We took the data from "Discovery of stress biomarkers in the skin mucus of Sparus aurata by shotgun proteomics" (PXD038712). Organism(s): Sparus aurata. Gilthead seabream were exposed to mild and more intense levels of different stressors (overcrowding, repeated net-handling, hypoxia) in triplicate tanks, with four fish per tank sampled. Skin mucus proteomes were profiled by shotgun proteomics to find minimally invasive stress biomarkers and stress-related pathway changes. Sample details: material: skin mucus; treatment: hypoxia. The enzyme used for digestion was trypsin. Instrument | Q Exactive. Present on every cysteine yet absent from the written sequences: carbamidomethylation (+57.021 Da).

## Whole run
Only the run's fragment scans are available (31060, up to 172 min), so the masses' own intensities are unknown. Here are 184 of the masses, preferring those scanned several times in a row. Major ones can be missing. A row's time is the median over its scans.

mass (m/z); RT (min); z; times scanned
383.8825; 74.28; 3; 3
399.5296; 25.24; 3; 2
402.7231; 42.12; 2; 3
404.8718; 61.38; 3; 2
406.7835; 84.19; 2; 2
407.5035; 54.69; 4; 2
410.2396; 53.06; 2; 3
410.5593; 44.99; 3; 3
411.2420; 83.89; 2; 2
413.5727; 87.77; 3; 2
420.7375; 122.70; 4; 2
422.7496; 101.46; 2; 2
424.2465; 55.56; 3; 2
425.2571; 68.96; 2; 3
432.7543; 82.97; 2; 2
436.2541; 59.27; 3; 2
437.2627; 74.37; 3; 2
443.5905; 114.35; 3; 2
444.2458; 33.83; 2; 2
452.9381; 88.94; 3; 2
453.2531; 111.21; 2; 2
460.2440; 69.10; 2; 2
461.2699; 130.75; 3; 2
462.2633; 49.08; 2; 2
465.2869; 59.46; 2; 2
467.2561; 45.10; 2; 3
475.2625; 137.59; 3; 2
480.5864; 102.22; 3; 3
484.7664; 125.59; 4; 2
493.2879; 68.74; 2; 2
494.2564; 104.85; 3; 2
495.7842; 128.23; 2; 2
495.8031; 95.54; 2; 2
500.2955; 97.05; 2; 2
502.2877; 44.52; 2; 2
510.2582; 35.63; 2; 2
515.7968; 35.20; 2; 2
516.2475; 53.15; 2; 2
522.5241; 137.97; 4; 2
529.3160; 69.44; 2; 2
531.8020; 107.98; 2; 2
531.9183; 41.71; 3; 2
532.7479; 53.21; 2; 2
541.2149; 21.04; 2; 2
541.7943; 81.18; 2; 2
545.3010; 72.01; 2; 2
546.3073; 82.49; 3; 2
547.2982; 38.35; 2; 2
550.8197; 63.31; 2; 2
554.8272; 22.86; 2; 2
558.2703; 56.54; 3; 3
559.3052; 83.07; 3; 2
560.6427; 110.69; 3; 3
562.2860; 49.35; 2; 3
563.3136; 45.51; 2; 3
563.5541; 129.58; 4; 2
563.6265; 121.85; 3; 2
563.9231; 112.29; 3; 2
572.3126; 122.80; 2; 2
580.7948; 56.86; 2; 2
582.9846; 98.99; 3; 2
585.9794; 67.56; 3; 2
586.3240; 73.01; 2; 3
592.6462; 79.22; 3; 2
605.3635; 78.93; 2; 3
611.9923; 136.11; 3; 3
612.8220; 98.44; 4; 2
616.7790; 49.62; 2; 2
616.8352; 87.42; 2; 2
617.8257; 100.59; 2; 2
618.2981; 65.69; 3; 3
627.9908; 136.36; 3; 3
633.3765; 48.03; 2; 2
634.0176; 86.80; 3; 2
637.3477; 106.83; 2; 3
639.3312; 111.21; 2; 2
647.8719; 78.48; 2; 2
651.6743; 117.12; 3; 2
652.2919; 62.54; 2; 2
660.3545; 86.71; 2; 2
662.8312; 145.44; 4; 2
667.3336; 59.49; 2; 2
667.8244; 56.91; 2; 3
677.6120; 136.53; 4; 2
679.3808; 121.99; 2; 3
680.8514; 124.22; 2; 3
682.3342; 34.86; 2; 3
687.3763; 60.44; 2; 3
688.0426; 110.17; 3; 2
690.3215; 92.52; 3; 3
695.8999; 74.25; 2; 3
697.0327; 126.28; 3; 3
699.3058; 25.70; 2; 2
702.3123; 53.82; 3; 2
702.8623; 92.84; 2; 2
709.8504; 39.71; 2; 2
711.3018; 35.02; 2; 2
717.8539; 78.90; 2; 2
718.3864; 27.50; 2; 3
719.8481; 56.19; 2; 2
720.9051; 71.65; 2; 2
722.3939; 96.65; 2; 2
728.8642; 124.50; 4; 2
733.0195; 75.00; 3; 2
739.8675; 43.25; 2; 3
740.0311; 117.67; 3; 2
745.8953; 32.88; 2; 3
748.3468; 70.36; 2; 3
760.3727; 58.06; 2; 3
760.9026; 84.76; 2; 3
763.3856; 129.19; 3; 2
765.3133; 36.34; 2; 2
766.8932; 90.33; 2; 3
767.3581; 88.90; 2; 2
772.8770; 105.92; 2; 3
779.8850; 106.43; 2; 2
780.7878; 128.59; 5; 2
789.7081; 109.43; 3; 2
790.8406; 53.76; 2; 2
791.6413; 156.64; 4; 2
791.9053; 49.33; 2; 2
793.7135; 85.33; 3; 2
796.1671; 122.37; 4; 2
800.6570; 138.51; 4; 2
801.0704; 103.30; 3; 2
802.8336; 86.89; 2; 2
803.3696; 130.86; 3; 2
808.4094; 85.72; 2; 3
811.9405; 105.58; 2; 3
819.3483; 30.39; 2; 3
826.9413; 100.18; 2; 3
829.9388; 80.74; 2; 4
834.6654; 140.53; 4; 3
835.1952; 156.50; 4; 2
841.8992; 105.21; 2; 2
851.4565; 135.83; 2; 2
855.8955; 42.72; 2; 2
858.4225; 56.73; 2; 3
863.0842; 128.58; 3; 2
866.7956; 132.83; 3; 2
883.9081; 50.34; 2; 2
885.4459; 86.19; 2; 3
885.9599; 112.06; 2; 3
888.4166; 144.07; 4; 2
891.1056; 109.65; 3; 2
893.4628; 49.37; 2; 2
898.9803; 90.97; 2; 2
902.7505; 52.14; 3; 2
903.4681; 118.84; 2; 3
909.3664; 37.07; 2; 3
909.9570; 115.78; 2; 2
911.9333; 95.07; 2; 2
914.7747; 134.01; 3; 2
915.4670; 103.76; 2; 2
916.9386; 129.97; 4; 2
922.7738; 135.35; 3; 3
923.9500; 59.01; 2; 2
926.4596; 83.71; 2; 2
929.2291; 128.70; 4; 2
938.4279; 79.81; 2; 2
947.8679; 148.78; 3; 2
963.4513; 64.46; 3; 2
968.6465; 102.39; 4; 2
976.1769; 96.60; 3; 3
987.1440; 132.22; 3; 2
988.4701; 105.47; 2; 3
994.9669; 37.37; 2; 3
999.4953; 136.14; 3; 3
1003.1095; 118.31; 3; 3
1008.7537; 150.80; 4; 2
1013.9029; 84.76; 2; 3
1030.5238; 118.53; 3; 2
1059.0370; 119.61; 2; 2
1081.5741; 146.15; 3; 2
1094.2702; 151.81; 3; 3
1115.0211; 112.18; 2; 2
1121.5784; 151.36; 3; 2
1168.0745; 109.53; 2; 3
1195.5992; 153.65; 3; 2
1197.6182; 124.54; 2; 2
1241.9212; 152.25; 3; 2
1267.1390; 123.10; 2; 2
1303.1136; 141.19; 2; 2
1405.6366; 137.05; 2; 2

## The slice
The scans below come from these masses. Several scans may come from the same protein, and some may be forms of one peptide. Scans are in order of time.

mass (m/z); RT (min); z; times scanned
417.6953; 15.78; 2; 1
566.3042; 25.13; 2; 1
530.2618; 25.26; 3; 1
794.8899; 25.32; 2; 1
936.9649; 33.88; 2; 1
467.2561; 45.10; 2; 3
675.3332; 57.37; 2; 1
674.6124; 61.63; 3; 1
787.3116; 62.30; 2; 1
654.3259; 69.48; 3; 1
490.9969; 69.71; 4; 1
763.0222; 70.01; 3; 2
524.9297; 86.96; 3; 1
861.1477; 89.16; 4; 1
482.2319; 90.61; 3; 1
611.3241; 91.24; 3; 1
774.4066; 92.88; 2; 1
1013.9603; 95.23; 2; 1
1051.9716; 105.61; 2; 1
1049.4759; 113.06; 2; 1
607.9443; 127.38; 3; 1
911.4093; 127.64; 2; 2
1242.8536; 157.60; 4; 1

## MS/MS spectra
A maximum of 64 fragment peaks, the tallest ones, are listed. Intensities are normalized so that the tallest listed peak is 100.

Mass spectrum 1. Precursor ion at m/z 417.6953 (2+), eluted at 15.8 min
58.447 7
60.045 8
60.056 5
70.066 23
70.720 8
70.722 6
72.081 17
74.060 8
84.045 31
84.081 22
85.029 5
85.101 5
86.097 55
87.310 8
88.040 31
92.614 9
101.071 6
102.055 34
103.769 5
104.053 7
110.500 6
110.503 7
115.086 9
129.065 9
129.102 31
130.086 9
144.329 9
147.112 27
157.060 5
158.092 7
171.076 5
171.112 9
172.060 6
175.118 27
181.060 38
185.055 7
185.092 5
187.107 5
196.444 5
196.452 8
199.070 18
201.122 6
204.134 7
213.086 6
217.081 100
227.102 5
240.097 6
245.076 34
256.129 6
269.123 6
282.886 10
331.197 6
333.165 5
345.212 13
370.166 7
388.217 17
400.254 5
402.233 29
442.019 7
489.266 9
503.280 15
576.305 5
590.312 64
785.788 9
Annotation:
mz,ion
147.11,y1 +K
331.20,y3 +PS
388.22,y4 +G
489.27,y5 +T
590.31,y6 +T
245.08,b2 +DE
129.10,y1-H2O
130.09,y1-NH3
88.04,a1
217.08,a2
256.13,internal TGP
60.05,imm. S
70.07,imm. P
74.06,imm. T
84.05,imm. E-H2O
84.08,imm. K-NH3
102.06,imm. E
Sequence: DETTGPSK
P(correct): 95%
Other candidates: -

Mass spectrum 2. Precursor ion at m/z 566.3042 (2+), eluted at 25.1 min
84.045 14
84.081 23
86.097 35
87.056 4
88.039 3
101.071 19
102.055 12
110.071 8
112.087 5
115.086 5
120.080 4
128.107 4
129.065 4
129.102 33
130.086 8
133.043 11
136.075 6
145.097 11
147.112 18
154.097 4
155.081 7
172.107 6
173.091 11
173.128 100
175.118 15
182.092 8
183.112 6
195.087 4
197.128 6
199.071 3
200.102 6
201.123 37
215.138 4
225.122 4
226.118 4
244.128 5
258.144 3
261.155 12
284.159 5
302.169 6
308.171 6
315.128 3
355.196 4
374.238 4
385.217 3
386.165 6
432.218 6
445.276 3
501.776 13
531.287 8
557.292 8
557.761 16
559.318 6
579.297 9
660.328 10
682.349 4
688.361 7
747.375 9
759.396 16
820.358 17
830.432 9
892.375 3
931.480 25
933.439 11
Annotation:
mz,ion
147.11,y1 +K
261.16,y2 +N
374.24,y3 +I
445.28,y4 +A
559.32,y5 +N
688.36,y6 +E
759.40,y7 +A
830.43,y8 +A
931.48,y9 +T
201.12,b2 +TV
302.17,b3 +T
129.10,y1-H2O
130.09,y1-NH3
244.13,y2-NH3
183.11,b2-H2O
284.16,b3-H2O
355.20,b4-H2O
173.13,a2
557.29,parent-H2O 2+
145.10,internal TA-CO
155.08,internal TA-H2O
173.09,internal TA
315.13,internal AEN
386.17,internal AAEN
84.05,imm. E-H2O
84.08,imm. K-NH3
86.10,imm. L/I
87.06,imm. N
102.06,imm. E
Sequence: TVTAAENAINK
P(correct): 99%
Other candidates: -

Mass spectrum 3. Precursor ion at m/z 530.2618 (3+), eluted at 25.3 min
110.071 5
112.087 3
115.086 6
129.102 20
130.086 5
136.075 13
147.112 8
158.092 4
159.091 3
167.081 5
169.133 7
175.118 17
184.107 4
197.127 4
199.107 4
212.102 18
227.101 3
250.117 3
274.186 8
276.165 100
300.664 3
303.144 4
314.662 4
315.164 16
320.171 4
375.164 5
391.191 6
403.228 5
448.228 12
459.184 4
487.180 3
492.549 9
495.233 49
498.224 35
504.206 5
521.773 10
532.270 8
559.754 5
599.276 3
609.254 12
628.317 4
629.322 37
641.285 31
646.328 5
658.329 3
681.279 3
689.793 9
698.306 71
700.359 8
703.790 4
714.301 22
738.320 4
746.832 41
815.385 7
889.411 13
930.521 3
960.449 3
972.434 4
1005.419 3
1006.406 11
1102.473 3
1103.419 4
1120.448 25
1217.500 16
Annotation:
mz,ion
175.12,y1 +R
274.19,y2 +V
403.23,y3 +E
532.27,y4 +E
629.32,y5 +P
315.16,y5 2+
700.36,y6 +A
815.39,y7 +D
320.17,b2 +YR
448.23,b3 +Q
646.33,b5 +PT
889.41,b7 +QD
960.45,b8 +A
158.09,y1-NH3
303.14,b2-NH3
628.32,b5-H2O
314.66,b5-H2O 2+
112.09,imm. R-NH3
136.08,imm. Y
Sequence: YRQPTQDAPEEVR
P(correct): 99%
Other candidates: -

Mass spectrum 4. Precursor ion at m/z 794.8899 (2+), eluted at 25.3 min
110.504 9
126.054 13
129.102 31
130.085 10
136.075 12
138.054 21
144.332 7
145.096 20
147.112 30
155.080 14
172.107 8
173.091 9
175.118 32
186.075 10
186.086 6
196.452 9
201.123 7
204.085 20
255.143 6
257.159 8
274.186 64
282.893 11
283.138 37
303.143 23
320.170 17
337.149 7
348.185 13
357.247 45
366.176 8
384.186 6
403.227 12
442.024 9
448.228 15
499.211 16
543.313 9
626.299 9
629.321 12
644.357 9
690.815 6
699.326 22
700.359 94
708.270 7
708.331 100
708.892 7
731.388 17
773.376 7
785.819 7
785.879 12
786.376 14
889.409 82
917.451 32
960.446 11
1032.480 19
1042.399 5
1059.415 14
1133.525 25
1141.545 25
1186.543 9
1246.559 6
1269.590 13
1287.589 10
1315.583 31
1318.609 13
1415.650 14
Same neutral mass as scan 3, in a different charge state and at about the same time. Shared peaks include scan 3's b3, b7, b8, y1, y2, y3, y5 and y6.
Annotation:
mz,ion
175.12,y1 +R
274.19,y2 +V
403.23,y3 +E
629.32,y5 +PE
700.36,y6 +A
1141.55,y10
1269.59,y11 +Q
320.17,b2 +YR
448.23,b3 +Q
889.41,b7
960.45,b8 +A
1186.54,b10 +PE
1315.58,b11 +E
257.16,y2-NH3
626.30,y11-H2O 2+
303.14,b2-NH3
1287.59,a11
785.88,parent-H2O 2+
786.38,parent-NH3 2+
136.08,imm. Y
Sequence: YRQPTQDAPEEVR
P(correct): 99%
Other candidates: -

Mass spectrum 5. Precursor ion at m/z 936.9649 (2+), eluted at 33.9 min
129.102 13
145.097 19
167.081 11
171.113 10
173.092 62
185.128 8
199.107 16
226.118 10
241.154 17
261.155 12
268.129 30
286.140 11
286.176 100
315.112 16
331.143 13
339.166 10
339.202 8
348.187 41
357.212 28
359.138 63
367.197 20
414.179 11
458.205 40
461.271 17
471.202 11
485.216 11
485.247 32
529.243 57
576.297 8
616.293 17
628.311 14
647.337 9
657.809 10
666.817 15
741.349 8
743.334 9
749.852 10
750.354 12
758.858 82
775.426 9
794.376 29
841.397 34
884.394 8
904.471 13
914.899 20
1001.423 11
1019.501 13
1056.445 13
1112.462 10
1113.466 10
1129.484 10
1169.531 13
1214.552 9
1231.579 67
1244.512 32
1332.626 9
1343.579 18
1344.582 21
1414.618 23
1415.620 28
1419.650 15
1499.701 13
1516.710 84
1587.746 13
Annotation:
mz,ion
261.16,y2 +NK
348.19,y3 +S
461.27,y4 +I
576.30,y5 +D
647.34,y6 +A
775.43,y7 +K
904.47,y8 +E
1019.50,y9 +D
1231.58,y11 +PD
616.29,y11 2+
1332.63,y12 +T
666.82,y12 2+
1419.65,y13 +S
1516.71,y14 +P
758.86,y14 2+
1587.75,y15 +A
794.38,y15 2+
173.09,b2 +TA
286.18,b3 +I
357.21,b4 +A
129.10,y1-H2O
1214.55,y11-NH3
657.81,y12-H2O 2+
749.85,y14-H2O 2+
339.20,b4-H2O
145.10,a2
171.11,internal TP-CO
185.13,internal AI
199.11,internal TP
268.13,internal PST-H2O
286.14,internal PST
750.35,y14-H2O 2+ isotope
Sequence: TAIAPSTPDDEKADISNK
P(correct): 99%
Other candidates: -

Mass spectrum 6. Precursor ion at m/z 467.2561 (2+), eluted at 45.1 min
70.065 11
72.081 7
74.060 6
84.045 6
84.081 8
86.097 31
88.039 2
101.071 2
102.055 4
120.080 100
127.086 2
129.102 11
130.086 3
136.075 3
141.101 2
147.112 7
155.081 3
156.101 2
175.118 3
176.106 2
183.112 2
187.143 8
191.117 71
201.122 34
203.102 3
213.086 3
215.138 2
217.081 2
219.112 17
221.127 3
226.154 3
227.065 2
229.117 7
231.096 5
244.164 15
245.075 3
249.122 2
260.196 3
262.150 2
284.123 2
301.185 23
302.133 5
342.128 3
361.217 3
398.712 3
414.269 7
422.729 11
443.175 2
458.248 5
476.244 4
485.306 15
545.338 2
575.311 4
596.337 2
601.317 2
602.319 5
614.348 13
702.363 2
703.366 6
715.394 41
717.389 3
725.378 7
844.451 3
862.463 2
Annotation:
mz,ion
147.11,y1 +K
244.16,y2 +P
301.19,y3 +G
414.27,y4 +L
485.31,y5 +A
614.35,y6 +E
715.39,y7 +T
862.46,y8 +F
219.11,b2 +AF
129.10,y1-H2O
130.09,y1-NH3
226.15,y2-H2O
596.34,y6-H2O
844.45,y8-H2O
422.73,y8-H2O 2+
191.12,a2
458.25,parent-H2O 2+
127.09,internal GP-CO
155.08,internal GP
203.10,internal TE-CO
213.09,internal TE-H2O
221.13,internal FT-CO
231.10,internal TE
249.12,internal FT
284.12,internal TEA-H2O
302.13,internal TEA
70.07,imm. P
74.06,imm. T
84.05,imm. E-H2O
84.08,imm. K-NH3
86.10,imm. L/I
102.06,imm. E
120.08,imm. F
Sequence: AFTEALGPK
P(correct): 99%
Other candidates: -

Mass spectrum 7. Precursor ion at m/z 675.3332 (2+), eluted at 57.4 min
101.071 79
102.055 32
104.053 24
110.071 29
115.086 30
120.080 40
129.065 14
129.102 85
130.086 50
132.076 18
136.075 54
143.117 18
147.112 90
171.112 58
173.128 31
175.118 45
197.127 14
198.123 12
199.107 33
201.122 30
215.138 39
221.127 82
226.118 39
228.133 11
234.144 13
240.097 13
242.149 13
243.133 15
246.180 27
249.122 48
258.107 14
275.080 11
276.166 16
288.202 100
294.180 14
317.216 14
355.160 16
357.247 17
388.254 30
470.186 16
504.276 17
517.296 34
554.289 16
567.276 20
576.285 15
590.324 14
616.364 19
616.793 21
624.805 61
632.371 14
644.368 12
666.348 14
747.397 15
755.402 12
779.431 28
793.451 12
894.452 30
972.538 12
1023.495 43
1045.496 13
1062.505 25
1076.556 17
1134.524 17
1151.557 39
Annotation:
mz,ion
147.11,y1 +K
246.18,y2 +V
317.22,y3 +A
388.25,y4 +A
517.30,y5 +E
616.36,y6 +V
779.43,y7 +Y
894.45,y8 +D
1023.50,y9 +E
1151.56,y10 +Q
576.29,y10 2+
624.81,y11 2+ +P
199.11,b2 +TP
129.10,y1-H2O
130.09,y1-NH3
1134.52,y10-NH3
567.28,y10-H2O 2+
171.11,a2
242.15,internal AAV
355.16,internal PQE
470.19,internal PQED
101.07,imm. Q
102.06,imm. E
136.08,imm. Y
Sequence: TPQEDYVEAAVK
P(correct): 99%
Other candidates: -

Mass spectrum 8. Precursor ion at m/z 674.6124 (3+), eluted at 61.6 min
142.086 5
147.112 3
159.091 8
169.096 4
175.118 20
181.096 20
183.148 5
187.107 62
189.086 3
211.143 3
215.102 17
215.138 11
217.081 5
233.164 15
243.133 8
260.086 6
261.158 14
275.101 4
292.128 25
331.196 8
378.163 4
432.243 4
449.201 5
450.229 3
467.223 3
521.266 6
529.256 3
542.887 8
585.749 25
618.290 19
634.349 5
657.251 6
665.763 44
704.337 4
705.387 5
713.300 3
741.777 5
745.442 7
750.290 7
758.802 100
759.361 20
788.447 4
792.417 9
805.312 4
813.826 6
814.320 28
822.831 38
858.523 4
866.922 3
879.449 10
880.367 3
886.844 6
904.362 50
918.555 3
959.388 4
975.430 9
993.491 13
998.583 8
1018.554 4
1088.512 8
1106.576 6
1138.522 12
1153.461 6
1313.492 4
Annotation:
mz,ion
175.12,y1 +R
467.22,y3 +YE
449.20,y6 2+ +CNR
585.75,y9 2+ +GSE
665.76,y10 2+ +C
758.80,y11 2+ +W
822.83,y12 2+ +Q
904.36,y13 2+ +Y
215.10,b2 +DV
378.16,b3 +Y
880.37,y6-NH3
1153.46,y9-NH3
1313.49,y10-NH3
657.25,y10-NH3 2+
750.29,y11-NH3 2+
813.83,y12-H2O 2+
814.32,y12-NH3 2+
187.11,a2
189.09,internal SE-CO
217.08,internal SE
292.13,internal YQ
159.09,imm. W
Sequence: DVYQWCGSECNRYER
P(correct): 99%
Other candidates: -

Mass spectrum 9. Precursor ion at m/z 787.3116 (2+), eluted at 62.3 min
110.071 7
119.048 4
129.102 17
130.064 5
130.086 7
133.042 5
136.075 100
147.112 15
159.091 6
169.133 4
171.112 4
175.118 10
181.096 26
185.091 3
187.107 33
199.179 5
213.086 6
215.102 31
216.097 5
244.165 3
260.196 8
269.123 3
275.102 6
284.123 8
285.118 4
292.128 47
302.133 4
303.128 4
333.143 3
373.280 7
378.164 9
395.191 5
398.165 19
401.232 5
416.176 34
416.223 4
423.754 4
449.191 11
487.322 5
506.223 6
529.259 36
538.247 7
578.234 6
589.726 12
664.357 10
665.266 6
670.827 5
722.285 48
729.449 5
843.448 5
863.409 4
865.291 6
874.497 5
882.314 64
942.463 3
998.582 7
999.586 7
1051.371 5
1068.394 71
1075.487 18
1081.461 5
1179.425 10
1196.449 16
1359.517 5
Relative to scan 8, the neutral mass is about 448.21 Da lighter. Recurring here: that scan's b2, b3 and y1.
Annotation:
mz,ion
175.12,y1 +R
449.19,y3 +CN
578.23,y4 +E
665.27,y5 +S
722.29,y6 +G
882.31,y7 +C
1068.39,y8 +W
1196.45,y9 +Q
1359.52,y10 +Y
215.10,b2 +DV
378.16,b3 +Y
506.22,b4 +Q
865.29,y7-NH3
1051.37,y8-NH3
1179.43,y9-NH3
589.73,y9-H2O 2+
187.11,a2
292.13,internal YQ
133.04,imm. C(cam)
136.08,imm. Y
159.09,imm. W
Sequence: DVYQWCGSECNR
P(correct): 99%
Other candidates: -

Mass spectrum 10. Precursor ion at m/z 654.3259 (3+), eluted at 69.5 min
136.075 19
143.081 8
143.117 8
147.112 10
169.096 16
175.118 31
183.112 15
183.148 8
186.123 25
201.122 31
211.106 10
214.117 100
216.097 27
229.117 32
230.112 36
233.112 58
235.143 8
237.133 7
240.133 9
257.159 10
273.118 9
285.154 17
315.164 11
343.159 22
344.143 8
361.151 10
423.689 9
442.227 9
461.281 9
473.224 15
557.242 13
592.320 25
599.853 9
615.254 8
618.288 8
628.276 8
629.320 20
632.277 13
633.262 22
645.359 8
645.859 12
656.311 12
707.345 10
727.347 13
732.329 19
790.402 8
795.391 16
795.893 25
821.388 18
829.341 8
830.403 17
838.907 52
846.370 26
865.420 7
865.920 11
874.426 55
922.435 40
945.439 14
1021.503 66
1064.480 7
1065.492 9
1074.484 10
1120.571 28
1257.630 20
Annotation:
mz,ion
175.12,y1 +R
461.28,y4 +SAK
592.32,y5 +M
707.35,y6 +D
821.39,y7 +N
922.44,y8 +T
1021.50,y9 +V
1120.57,y10 +V
1257.63,y11 +H
629.32,y11 2+
795.39,y14 2+ +GFQ
838.91,y15 2+ +S
874.43,y16 2+ +A
214.12,b3 +GGV
285.15,b4 +A
865.42,y16-H2O 2+
865.92,y16-NH3 2+
186.12,a3
257.16,a4
183.11,internal VT-H2O
201.12,internal VT
216.10,internal TN
237.13,internal HV
315.16,internal VTN
795.89,y14 2+ isotope
Sequence: GGVASGFQHVVTNDMSAKR
P(correct): 99%
Other candidates: -

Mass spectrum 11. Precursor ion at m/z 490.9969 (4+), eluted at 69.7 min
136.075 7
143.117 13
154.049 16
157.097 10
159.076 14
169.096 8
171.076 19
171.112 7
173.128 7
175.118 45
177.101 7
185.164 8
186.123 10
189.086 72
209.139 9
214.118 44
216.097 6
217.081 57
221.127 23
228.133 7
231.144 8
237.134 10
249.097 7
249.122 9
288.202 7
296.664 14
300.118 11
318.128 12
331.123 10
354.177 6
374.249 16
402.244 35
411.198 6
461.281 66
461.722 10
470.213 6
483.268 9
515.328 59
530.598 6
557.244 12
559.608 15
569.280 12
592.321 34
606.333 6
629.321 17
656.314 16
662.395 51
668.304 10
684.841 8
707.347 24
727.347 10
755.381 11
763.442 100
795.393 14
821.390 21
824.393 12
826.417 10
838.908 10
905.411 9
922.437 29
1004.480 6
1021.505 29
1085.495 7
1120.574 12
The same neutral mass as scan 10, in a different charge state and at about the same time. The peaks in common include that scan's y6, y7, y8, y9, y10, y11 2+, y14 2+ and y15 2+.
Annotation:
mz,ion
175.12,y1 +R
374.25,y3 +AK
461.28,y4 +S
231.14,y4 2+
592.32,y5 +M
296.66,y5 2+
707.35,y6 +D
354.18,y6 2+
821.39,y7 +N
411.20,y7 2+
922.44,y8 +T
461.72,y8 2+
1021.51,y9 +V
1120.57,y10 +V
629.32,y11 2+ +H
795.39,y14 2+ +GFQ
530.60,y14 3+
838.91,y15 2+ +S
559.61,y15 3+
214.12,b3 +GGV
905.41,y8-NH3
1004.48,y9-NH3
684.84,y12-NH3 2+
186.12,a3
216.10,internal ASG
228.13,internal GVA
331.12,internal TND
470.21,internal GFQH
Sequence: GGVASGFQHVVTNDMSAKR
P(correct): 99%
Other candidates: -

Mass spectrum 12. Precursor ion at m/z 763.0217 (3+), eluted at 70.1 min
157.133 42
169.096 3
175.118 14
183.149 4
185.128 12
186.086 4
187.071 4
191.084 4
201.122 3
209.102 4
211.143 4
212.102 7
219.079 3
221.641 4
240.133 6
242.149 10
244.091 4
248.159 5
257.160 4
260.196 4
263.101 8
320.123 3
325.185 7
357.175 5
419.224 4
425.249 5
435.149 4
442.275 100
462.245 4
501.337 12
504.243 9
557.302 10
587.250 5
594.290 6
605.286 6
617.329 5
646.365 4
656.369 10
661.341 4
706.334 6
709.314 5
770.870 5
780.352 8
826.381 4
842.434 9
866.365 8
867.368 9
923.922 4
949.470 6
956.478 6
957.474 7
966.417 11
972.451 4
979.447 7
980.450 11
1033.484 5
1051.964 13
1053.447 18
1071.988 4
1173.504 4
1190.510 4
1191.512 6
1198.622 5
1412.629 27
Annotation:
mz,ion
248.16,y2 +TK
594.29,y5 +CSV
709.31,y6 +D
780.35,y7 +A
966.42,y9 +GE
1053.45,y10 +S
1412.63,y13 +PYV
770.87,y14 2+ +K
1051.96,y19 2+
185.13,b2 +AI
242.15,b3 +G
357.18,b4 +D
504.24,b5 +F
826.38,y15-NH3 2+
157.13,a2
320.12,internal GDF
435.15,internal GDFD
Sequence: AIGDFDQKPYVSGEADCSVTK
P(correct): 99%
Other candidates: -

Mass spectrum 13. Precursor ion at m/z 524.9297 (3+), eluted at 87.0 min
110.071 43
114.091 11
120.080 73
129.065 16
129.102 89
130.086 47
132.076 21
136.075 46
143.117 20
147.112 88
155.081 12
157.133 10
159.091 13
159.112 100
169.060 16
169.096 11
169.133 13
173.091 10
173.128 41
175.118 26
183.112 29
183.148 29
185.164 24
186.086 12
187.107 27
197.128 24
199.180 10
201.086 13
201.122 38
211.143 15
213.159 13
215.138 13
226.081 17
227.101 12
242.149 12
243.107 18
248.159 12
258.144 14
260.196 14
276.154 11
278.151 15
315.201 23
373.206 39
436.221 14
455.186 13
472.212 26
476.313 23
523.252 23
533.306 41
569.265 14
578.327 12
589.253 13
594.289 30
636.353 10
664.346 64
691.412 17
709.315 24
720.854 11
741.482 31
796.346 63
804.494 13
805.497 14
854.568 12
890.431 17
Annotation:
mz,ion
147.11,y1 +K
278.15,y2 +M
436.22,y4 +GT
523.25,y5 +S
594.29,y6 +A
709.32,y7 +D
796.35,y8 +S
533.31,b5
664.35,b6 +M
129.10,y1-H2O
130.09,y1-NH3
169.10,b2-NH3
120.08,b3-H2O 2+
636.35,a6
242.15,internal GAL
136.08,imm. Y
Sequence: KGALYMISDASGTMK
P(correct): 99%
Other candidates: -

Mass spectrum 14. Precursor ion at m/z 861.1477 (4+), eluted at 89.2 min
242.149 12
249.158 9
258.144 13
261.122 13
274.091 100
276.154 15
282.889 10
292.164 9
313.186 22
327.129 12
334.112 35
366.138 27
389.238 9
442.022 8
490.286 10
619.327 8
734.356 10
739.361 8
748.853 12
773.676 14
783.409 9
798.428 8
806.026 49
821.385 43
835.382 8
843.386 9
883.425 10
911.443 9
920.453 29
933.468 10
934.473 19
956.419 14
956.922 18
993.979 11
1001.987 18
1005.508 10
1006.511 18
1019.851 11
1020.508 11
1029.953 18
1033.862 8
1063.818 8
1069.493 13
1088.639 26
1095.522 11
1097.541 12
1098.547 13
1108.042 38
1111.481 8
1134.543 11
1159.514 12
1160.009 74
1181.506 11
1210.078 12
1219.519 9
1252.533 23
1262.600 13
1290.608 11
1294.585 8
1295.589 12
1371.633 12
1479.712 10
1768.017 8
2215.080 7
Annotation:
mz,ion
276.15,y2 +EK
389.24,y3 +I
490.29,y4 +T
619.33,y5 +E
734.36,y6 +D
821.39,y7 +S
934.47,y8 +I
1005.51,y9 +A
1134.54,y10 +E
1262.60,y11 +Q
920.45,y16 2+
1001.99,y17 2+ +Y
1069.49,y27 3+
1252.53,b11
258.14,y2-H2O
883.43,y15-NH3 2+
911.44,y16-H2O 2+
1006.51,y9 isotope
Sequence: SFEGQTDKTEEWYGTQYKQEAISDETIEK isolated at M+1
P(correct): 99%
Other candidates: -

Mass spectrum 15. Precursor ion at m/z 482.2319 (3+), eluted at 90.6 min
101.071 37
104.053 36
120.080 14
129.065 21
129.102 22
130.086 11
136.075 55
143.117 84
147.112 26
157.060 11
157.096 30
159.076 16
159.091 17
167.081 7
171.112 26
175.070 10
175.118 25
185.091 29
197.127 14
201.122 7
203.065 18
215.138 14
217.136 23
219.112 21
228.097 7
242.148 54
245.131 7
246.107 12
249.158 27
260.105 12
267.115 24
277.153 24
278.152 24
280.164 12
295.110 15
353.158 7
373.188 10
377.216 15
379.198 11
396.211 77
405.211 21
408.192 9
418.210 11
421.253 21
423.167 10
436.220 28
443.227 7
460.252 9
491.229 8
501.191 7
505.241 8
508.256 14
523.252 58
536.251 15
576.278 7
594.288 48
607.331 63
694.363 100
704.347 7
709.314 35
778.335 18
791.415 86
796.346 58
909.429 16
Against scan 13, this peptide measures about 128.09 Da lighter. Recurring here: scan 13's y1, y2, y4, y5, y6, y7 and y8. Shifted by that mass: that scan's b5 to 405.21 (b4 here), b6 to 536.25 (b5 here).
Annotation:
mz,ion
147.11,y1 +K
278.15,y2 +M
379.20,y3 +T
436.22,y4 +G
523.25,y5 +S
594.29,y6 +A
709.31,y7 +D
796.35,y8 +S
909.43,y9 +I
129.07,b2 +GA
242.15,b3 +L
405.21,b4 +Y
536.25,b5 +M
129.10,y1-H2O
130.09,y1-NH3
418.21,y4-H2O
505.24,y5-H2O
576.28,y6-H2O
778.34,y8-H2O
101.07,a2
377.22,a4
508.26,a5
228.10,internal SGT-H2O
246.11,internal SGT
408.19,internal LYM
104.05,imm. M
136.08,imm. Y
Sequence: GALYMISDASGTMK
P(correct): 99%
Other candidates: -
Likely co-fragmented peptide: AVPSWFVR (2+), giving b2 171.11, y1 175.12, y3 421.25, y4 607.33, y5 694.36, y6 791.42

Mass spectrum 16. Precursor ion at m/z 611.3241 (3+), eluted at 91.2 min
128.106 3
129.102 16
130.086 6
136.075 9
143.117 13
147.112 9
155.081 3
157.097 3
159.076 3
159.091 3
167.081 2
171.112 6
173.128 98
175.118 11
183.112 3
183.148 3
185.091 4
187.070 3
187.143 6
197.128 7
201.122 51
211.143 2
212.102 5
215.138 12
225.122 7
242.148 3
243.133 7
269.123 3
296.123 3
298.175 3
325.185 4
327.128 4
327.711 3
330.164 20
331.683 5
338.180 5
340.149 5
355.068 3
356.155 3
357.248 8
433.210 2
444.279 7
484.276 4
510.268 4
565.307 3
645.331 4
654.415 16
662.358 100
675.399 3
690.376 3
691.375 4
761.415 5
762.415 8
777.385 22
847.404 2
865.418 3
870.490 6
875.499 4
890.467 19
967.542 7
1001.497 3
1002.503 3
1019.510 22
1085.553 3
Annotation:
mz,ion
147.11,y1 +K
357.25,y3 +PL
444.28,y4 +S
654.42,y6 +PI
327.71,y6 2+
870.49,y8 +SE
967.54,y9 +P
484.28,y9 2+
510.27,b4
865.42,b8
433.21,b8 2+
129.10,y1-H2O
130.09,y1-NH3
847.40,b8-H2O
Sequence: KFSFPGNSPSEPISPLK
P(correct): 90%
Other candidates: -

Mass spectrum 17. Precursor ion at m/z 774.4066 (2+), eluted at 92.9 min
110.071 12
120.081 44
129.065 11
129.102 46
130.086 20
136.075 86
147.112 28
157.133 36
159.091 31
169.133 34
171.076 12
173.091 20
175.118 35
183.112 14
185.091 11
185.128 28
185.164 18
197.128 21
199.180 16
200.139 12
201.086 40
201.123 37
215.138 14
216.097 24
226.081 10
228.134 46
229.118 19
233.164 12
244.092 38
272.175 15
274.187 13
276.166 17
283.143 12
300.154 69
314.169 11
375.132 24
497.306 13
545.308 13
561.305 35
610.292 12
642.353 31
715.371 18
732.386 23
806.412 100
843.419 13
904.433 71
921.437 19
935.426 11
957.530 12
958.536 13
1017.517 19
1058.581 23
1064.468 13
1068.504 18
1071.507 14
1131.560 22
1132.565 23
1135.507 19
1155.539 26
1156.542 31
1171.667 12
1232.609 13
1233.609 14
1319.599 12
Annotation:
mz,ion
175.12,y1 +R
545.31,y4 +EIQ
642.35,y5 +P
957.53,y8 +TTI
1058.58,y9 +T
1171.67,y10 +L
244.09,b2 +NE
375.13,b3 +M
904.43,b8
226.08,b2-H2O
216.10,a2
958.54,y8 isotope
Sequence: NEMLTTTIPEIQR isolated at M+2
P(correct): 99%
Other candidates: -

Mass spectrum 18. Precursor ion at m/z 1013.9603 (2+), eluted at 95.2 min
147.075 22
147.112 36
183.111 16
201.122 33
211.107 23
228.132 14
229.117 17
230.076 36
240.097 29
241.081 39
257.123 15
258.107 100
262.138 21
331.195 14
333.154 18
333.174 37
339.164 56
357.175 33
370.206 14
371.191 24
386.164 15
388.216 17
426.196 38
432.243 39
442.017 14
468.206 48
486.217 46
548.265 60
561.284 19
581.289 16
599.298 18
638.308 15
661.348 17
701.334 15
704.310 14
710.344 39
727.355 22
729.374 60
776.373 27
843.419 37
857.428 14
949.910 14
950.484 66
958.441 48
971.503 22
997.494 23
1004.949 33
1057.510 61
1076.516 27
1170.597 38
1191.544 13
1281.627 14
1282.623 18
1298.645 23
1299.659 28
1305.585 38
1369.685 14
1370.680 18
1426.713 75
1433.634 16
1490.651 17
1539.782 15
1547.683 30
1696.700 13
Against scan 1, the neutral mass is about 1192.53 Da heavier. Recurring here: that scan's y1, y3 and y4.
Annotation:
mz,ion
147.11,y1 +K
331.20,y3 +PS
388.22,y4 +G
710.34,y12 2+
958.44,y16 2+
1696.70,b14
370.21,y4-H2O
371.19,y4-NH3
701.33,y7-H2O
1004.95,parent-H2O 2+
Sequence: [-17.0265]-QFFSDWRDKDETTGPSK
P(correct): 90%
Other candidates: -
Likely co-fragmented peptide: EVQELGAQIVDNPAEVADK (2+), giving b2 229.12, y2 262.14, y3 333.17, b3 357.18, y4 432.24, b4 486.22, y5 561.28, b5 599.30, b7 727.36, y7 729.37, y8 843.42, y10 1057.51, y11 1170.60, y12 1298.65, y13 1369.69, y14 1426.71, y15 1539.78

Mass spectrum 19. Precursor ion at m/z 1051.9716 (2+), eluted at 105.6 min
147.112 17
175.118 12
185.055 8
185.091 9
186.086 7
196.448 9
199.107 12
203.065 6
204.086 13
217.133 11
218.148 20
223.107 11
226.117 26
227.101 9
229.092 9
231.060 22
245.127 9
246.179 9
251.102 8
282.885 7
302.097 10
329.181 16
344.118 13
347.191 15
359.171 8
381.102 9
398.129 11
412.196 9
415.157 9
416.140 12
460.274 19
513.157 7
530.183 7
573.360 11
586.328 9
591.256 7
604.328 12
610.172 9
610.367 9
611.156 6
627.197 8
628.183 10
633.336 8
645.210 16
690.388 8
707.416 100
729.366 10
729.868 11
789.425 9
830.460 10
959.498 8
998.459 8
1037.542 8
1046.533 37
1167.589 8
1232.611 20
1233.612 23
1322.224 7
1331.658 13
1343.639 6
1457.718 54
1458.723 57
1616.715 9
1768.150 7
Annotation: none made
Sequence: none found
Several fragments fit a peptide of similar m/z: DDANNDPQWSEEQLLEAK (2+), giving y1 147.11, y2 218.15, b2 231.06, b3 302.10, y3 347.19, b4 416.14, y4 460.27, b5 530.18, y5 573.36, b6 645.21, y7 830.46, y8 959.50, y9 1046.53, y10 1232.61, y12 1457.72

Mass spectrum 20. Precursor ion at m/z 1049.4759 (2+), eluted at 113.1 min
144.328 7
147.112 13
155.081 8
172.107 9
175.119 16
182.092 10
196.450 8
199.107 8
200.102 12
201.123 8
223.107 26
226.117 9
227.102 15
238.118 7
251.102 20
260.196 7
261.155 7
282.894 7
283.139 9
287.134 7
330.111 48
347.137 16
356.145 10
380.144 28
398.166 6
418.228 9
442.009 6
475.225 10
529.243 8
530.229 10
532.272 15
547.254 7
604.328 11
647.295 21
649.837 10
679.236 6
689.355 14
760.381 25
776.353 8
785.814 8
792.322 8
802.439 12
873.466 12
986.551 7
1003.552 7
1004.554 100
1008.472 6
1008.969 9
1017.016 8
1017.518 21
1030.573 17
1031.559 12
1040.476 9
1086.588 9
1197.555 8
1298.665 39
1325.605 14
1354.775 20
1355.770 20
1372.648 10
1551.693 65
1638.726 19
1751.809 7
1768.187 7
Annotation:
mz,ion
147.11,y1 +K
418.23,y4 +GVD
532.27,y5 +N
647.30,y6 +D
760.38,y7 +L
873.47,y8 +I
1325.61,y11 +ECY
1551.69,y13 +PE
776.35,y13 2+
1638.73,y14 +S
1751.81,y15 +L
200.10,b2 +QA
347.14,b3 +M[+15.9949]
547.25,b5 +LS
182.09,b2-H2O
283.14,b3-CH4SO
330.11,b3-NH3
529.24,b5-H2O
530.23,b5-NH3
172.11,a2
1040.48,parent-H2O 2+
356.15,internal PEE
679.24,internal PEECY
792.32,internal PEECYI
Sequence: QAM[+15.9949]LSPEECYILDNGVDK
P(correct): 99%
Other candidates: -

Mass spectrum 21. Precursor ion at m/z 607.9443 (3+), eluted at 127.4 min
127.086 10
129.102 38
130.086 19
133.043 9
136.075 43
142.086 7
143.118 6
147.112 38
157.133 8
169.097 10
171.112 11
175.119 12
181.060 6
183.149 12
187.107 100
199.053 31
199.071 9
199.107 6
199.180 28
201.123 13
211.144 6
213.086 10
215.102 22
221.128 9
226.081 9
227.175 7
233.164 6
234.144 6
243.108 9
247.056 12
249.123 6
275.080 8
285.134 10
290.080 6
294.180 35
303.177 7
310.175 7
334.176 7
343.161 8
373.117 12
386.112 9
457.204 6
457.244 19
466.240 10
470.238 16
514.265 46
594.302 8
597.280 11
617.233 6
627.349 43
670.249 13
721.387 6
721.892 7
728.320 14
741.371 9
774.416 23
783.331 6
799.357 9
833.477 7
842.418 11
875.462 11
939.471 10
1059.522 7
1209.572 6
Annotation:
mz,ion
147.11,y1 +K
294.18,y2 +F
457.24,y3 +Y
514.27,y4 +G
627.35,y5 +L
774.42,y6 +F
875.46,y7 +T
215.10,b2 +DV
343.16,b3 +Q
457.20,b4 +N
617.23,b5 +C
129.10,y1-H2O
130.09,y1-NH3
249.12,y4-NH3 2+
1059.52,y9-NH3
187.11,a2
143.12,internal LG-CO
171.11,internal LG
243.11,internal QN
275.08,internal NC
290.08,internal CE
334.18,internal LGY
133.04,imm. C(cam)
136.08,imm. Y
Sequence: DVQNCESNTFLGYFK
P(correct): 99%
Other candidates: -

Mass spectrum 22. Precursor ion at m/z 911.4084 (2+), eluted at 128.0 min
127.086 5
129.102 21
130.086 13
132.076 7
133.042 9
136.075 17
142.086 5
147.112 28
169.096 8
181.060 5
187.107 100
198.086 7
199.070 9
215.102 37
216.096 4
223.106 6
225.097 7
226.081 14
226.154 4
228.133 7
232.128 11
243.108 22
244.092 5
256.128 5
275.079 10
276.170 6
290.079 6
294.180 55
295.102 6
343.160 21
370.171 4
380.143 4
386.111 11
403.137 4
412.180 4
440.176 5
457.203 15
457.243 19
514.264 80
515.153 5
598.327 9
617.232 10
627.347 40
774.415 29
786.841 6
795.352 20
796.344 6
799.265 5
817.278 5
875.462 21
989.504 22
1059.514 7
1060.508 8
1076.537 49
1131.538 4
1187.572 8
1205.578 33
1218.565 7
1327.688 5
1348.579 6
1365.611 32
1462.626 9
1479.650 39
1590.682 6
Same neutral mass as scan 21, in a different charge state. Shared peaks include scan 21's b5, y1, y2, y3, y4, y5, y6 and y7.
Annotation:
mz,ion
147.11,y1 +K
294.18,y2 +F
457.24,y3 +Y
514.26,y4 +G
627.35,y5 +L
774.42,y6 +F
875.46,y7 +T
989.50,y8 +N
1076.54,y9 +S
1205.58,y10 +E
1365.61,y11 +C
1479.65,y12 +N
215.10,b2 +DV
343.16,b3 +Q
457.20,b4 +N
617.23,b5 +C
129.10,y1-H2O
130.09,y1-NH3
276.17,y2-H2O
1059.51,y9-NH3
1187.57,y10-H2O
1348.58,y11-NH3
1462.63,y12-NH3
1590.68,y13-NH3
795.35,y13-H2O 2+
440.18,b4-NH3
187.11,a2
198.09,internal NT-H2O
216.10,internal NT
228.13,internal VQ
243.11,internal QN
275.08,internal NC
290.08,internal CE
403.14,internal QNC
133.04,imm. C(cam)
136.08,imm. Y
1060.51,y9-NH3 isotope
Sequence: DVQNCESNTFLGYFK
P(correct): 99%
Other candidates: -

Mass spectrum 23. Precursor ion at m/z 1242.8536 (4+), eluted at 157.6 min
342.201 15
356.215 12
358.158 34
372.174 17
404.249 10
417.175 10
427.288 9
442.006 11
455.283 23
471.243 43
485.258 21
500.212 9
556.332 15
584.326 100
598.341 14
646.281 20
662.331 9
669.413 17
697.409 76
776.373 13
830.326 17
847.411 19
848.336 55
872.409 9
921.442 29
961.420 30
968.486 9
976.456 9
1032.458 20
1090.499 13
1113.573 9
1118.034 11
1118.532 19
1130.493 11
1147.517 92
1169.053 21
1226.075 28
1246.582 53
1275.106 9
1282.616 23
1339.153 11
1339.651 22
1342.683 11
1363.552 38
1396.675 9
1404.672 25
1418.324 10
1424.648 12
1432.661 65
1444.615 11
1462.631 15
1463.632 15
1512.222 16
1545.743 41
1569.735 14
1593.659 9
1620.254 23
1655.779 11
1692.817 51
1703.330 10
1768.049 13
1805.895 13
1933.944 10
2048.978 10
Annotation: none made
Sequence: no peptide assigned

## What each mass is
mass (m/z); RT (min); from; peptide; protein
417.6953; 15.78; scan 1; DETTGPSK; scinlb
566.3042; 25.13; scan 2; TVTAAENAINK; trim16
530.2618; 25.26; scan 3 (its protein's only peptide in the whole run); YRQPTQDAPEEVR; CWC15 (rests on one peptide)
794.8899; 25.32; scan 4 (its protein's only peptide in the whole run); YRQPTQDAPEEVR; CWC15 (rests on one peptide)
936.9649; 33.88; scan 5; TAIAPSTPDDEKADISNK; scinlb
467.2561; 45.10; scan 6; AFTEALGPK; scinlb
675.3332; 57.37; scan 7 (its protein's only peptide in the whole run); TPQEDYVEAAVK; DHX38 (rests on one peptide)
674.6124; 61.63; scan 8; DVYQWCGSECNRYER; scinlb
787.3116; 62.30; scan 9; DVYQWCGSECNR; scinlb
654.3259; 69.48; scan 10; GGVASGFQHVVTNDMSAKR; scinlb
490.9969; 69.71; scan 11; GGVASGFQHVVTNDMSAKR; scinlb
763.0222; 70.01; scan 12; AIGDFDQKPYVSGEADCSVTK; ppm1f
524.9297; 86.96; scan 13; KGALYMISDASGTMK; scinlb
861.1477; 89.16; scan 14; SFEGQTDKTEEWYGTQYKQEAISDETIEK isolated at M+1; IDE
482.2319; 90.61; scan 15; GALYMISDASGTMK; scinlb
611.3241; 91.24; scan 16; KFSFPGNSPSEPISPLK; GORASP2
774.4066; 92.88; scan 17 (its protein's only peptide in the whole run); NEMLTTTIPEIQR isolated at M+2; DHX38 (rests on one peptide)
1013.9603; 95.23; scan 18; [-17.0265]-QFFSDWRDKDETTGPSK; scinlb
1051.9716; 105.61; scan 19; no label; -
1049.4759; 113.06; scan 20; QAM[+15.9949]LSPEECYILDNGVDK; scinlb
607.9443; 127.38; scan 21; DVQNCESNTFLGYFK; scinlb
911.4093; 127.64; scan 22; DVQNCESNTFLGYFK; scinlb
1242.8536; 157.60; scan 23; no label; -

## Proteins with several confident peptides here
- Scans 1, 5, 6, 8, 9, 10, 11, 13, 15, 18, 20, 21 and 22: 11 peptides of Scinderin like b (scinlb, A0A671XSP4). These scans cover residues 92-106, 125-143, 178-192, 224-250, 252-266, 278-295 and 346-362 of its 731 residues.
- Scans 7 and 17: 2 peptides of Pre-mRNA-splicing factor ATP-dependent RNA helicase PRP16 (DHX38, A0A671XNM7). These scans cover residues 752-763 and 910-922 of its 1261 residues.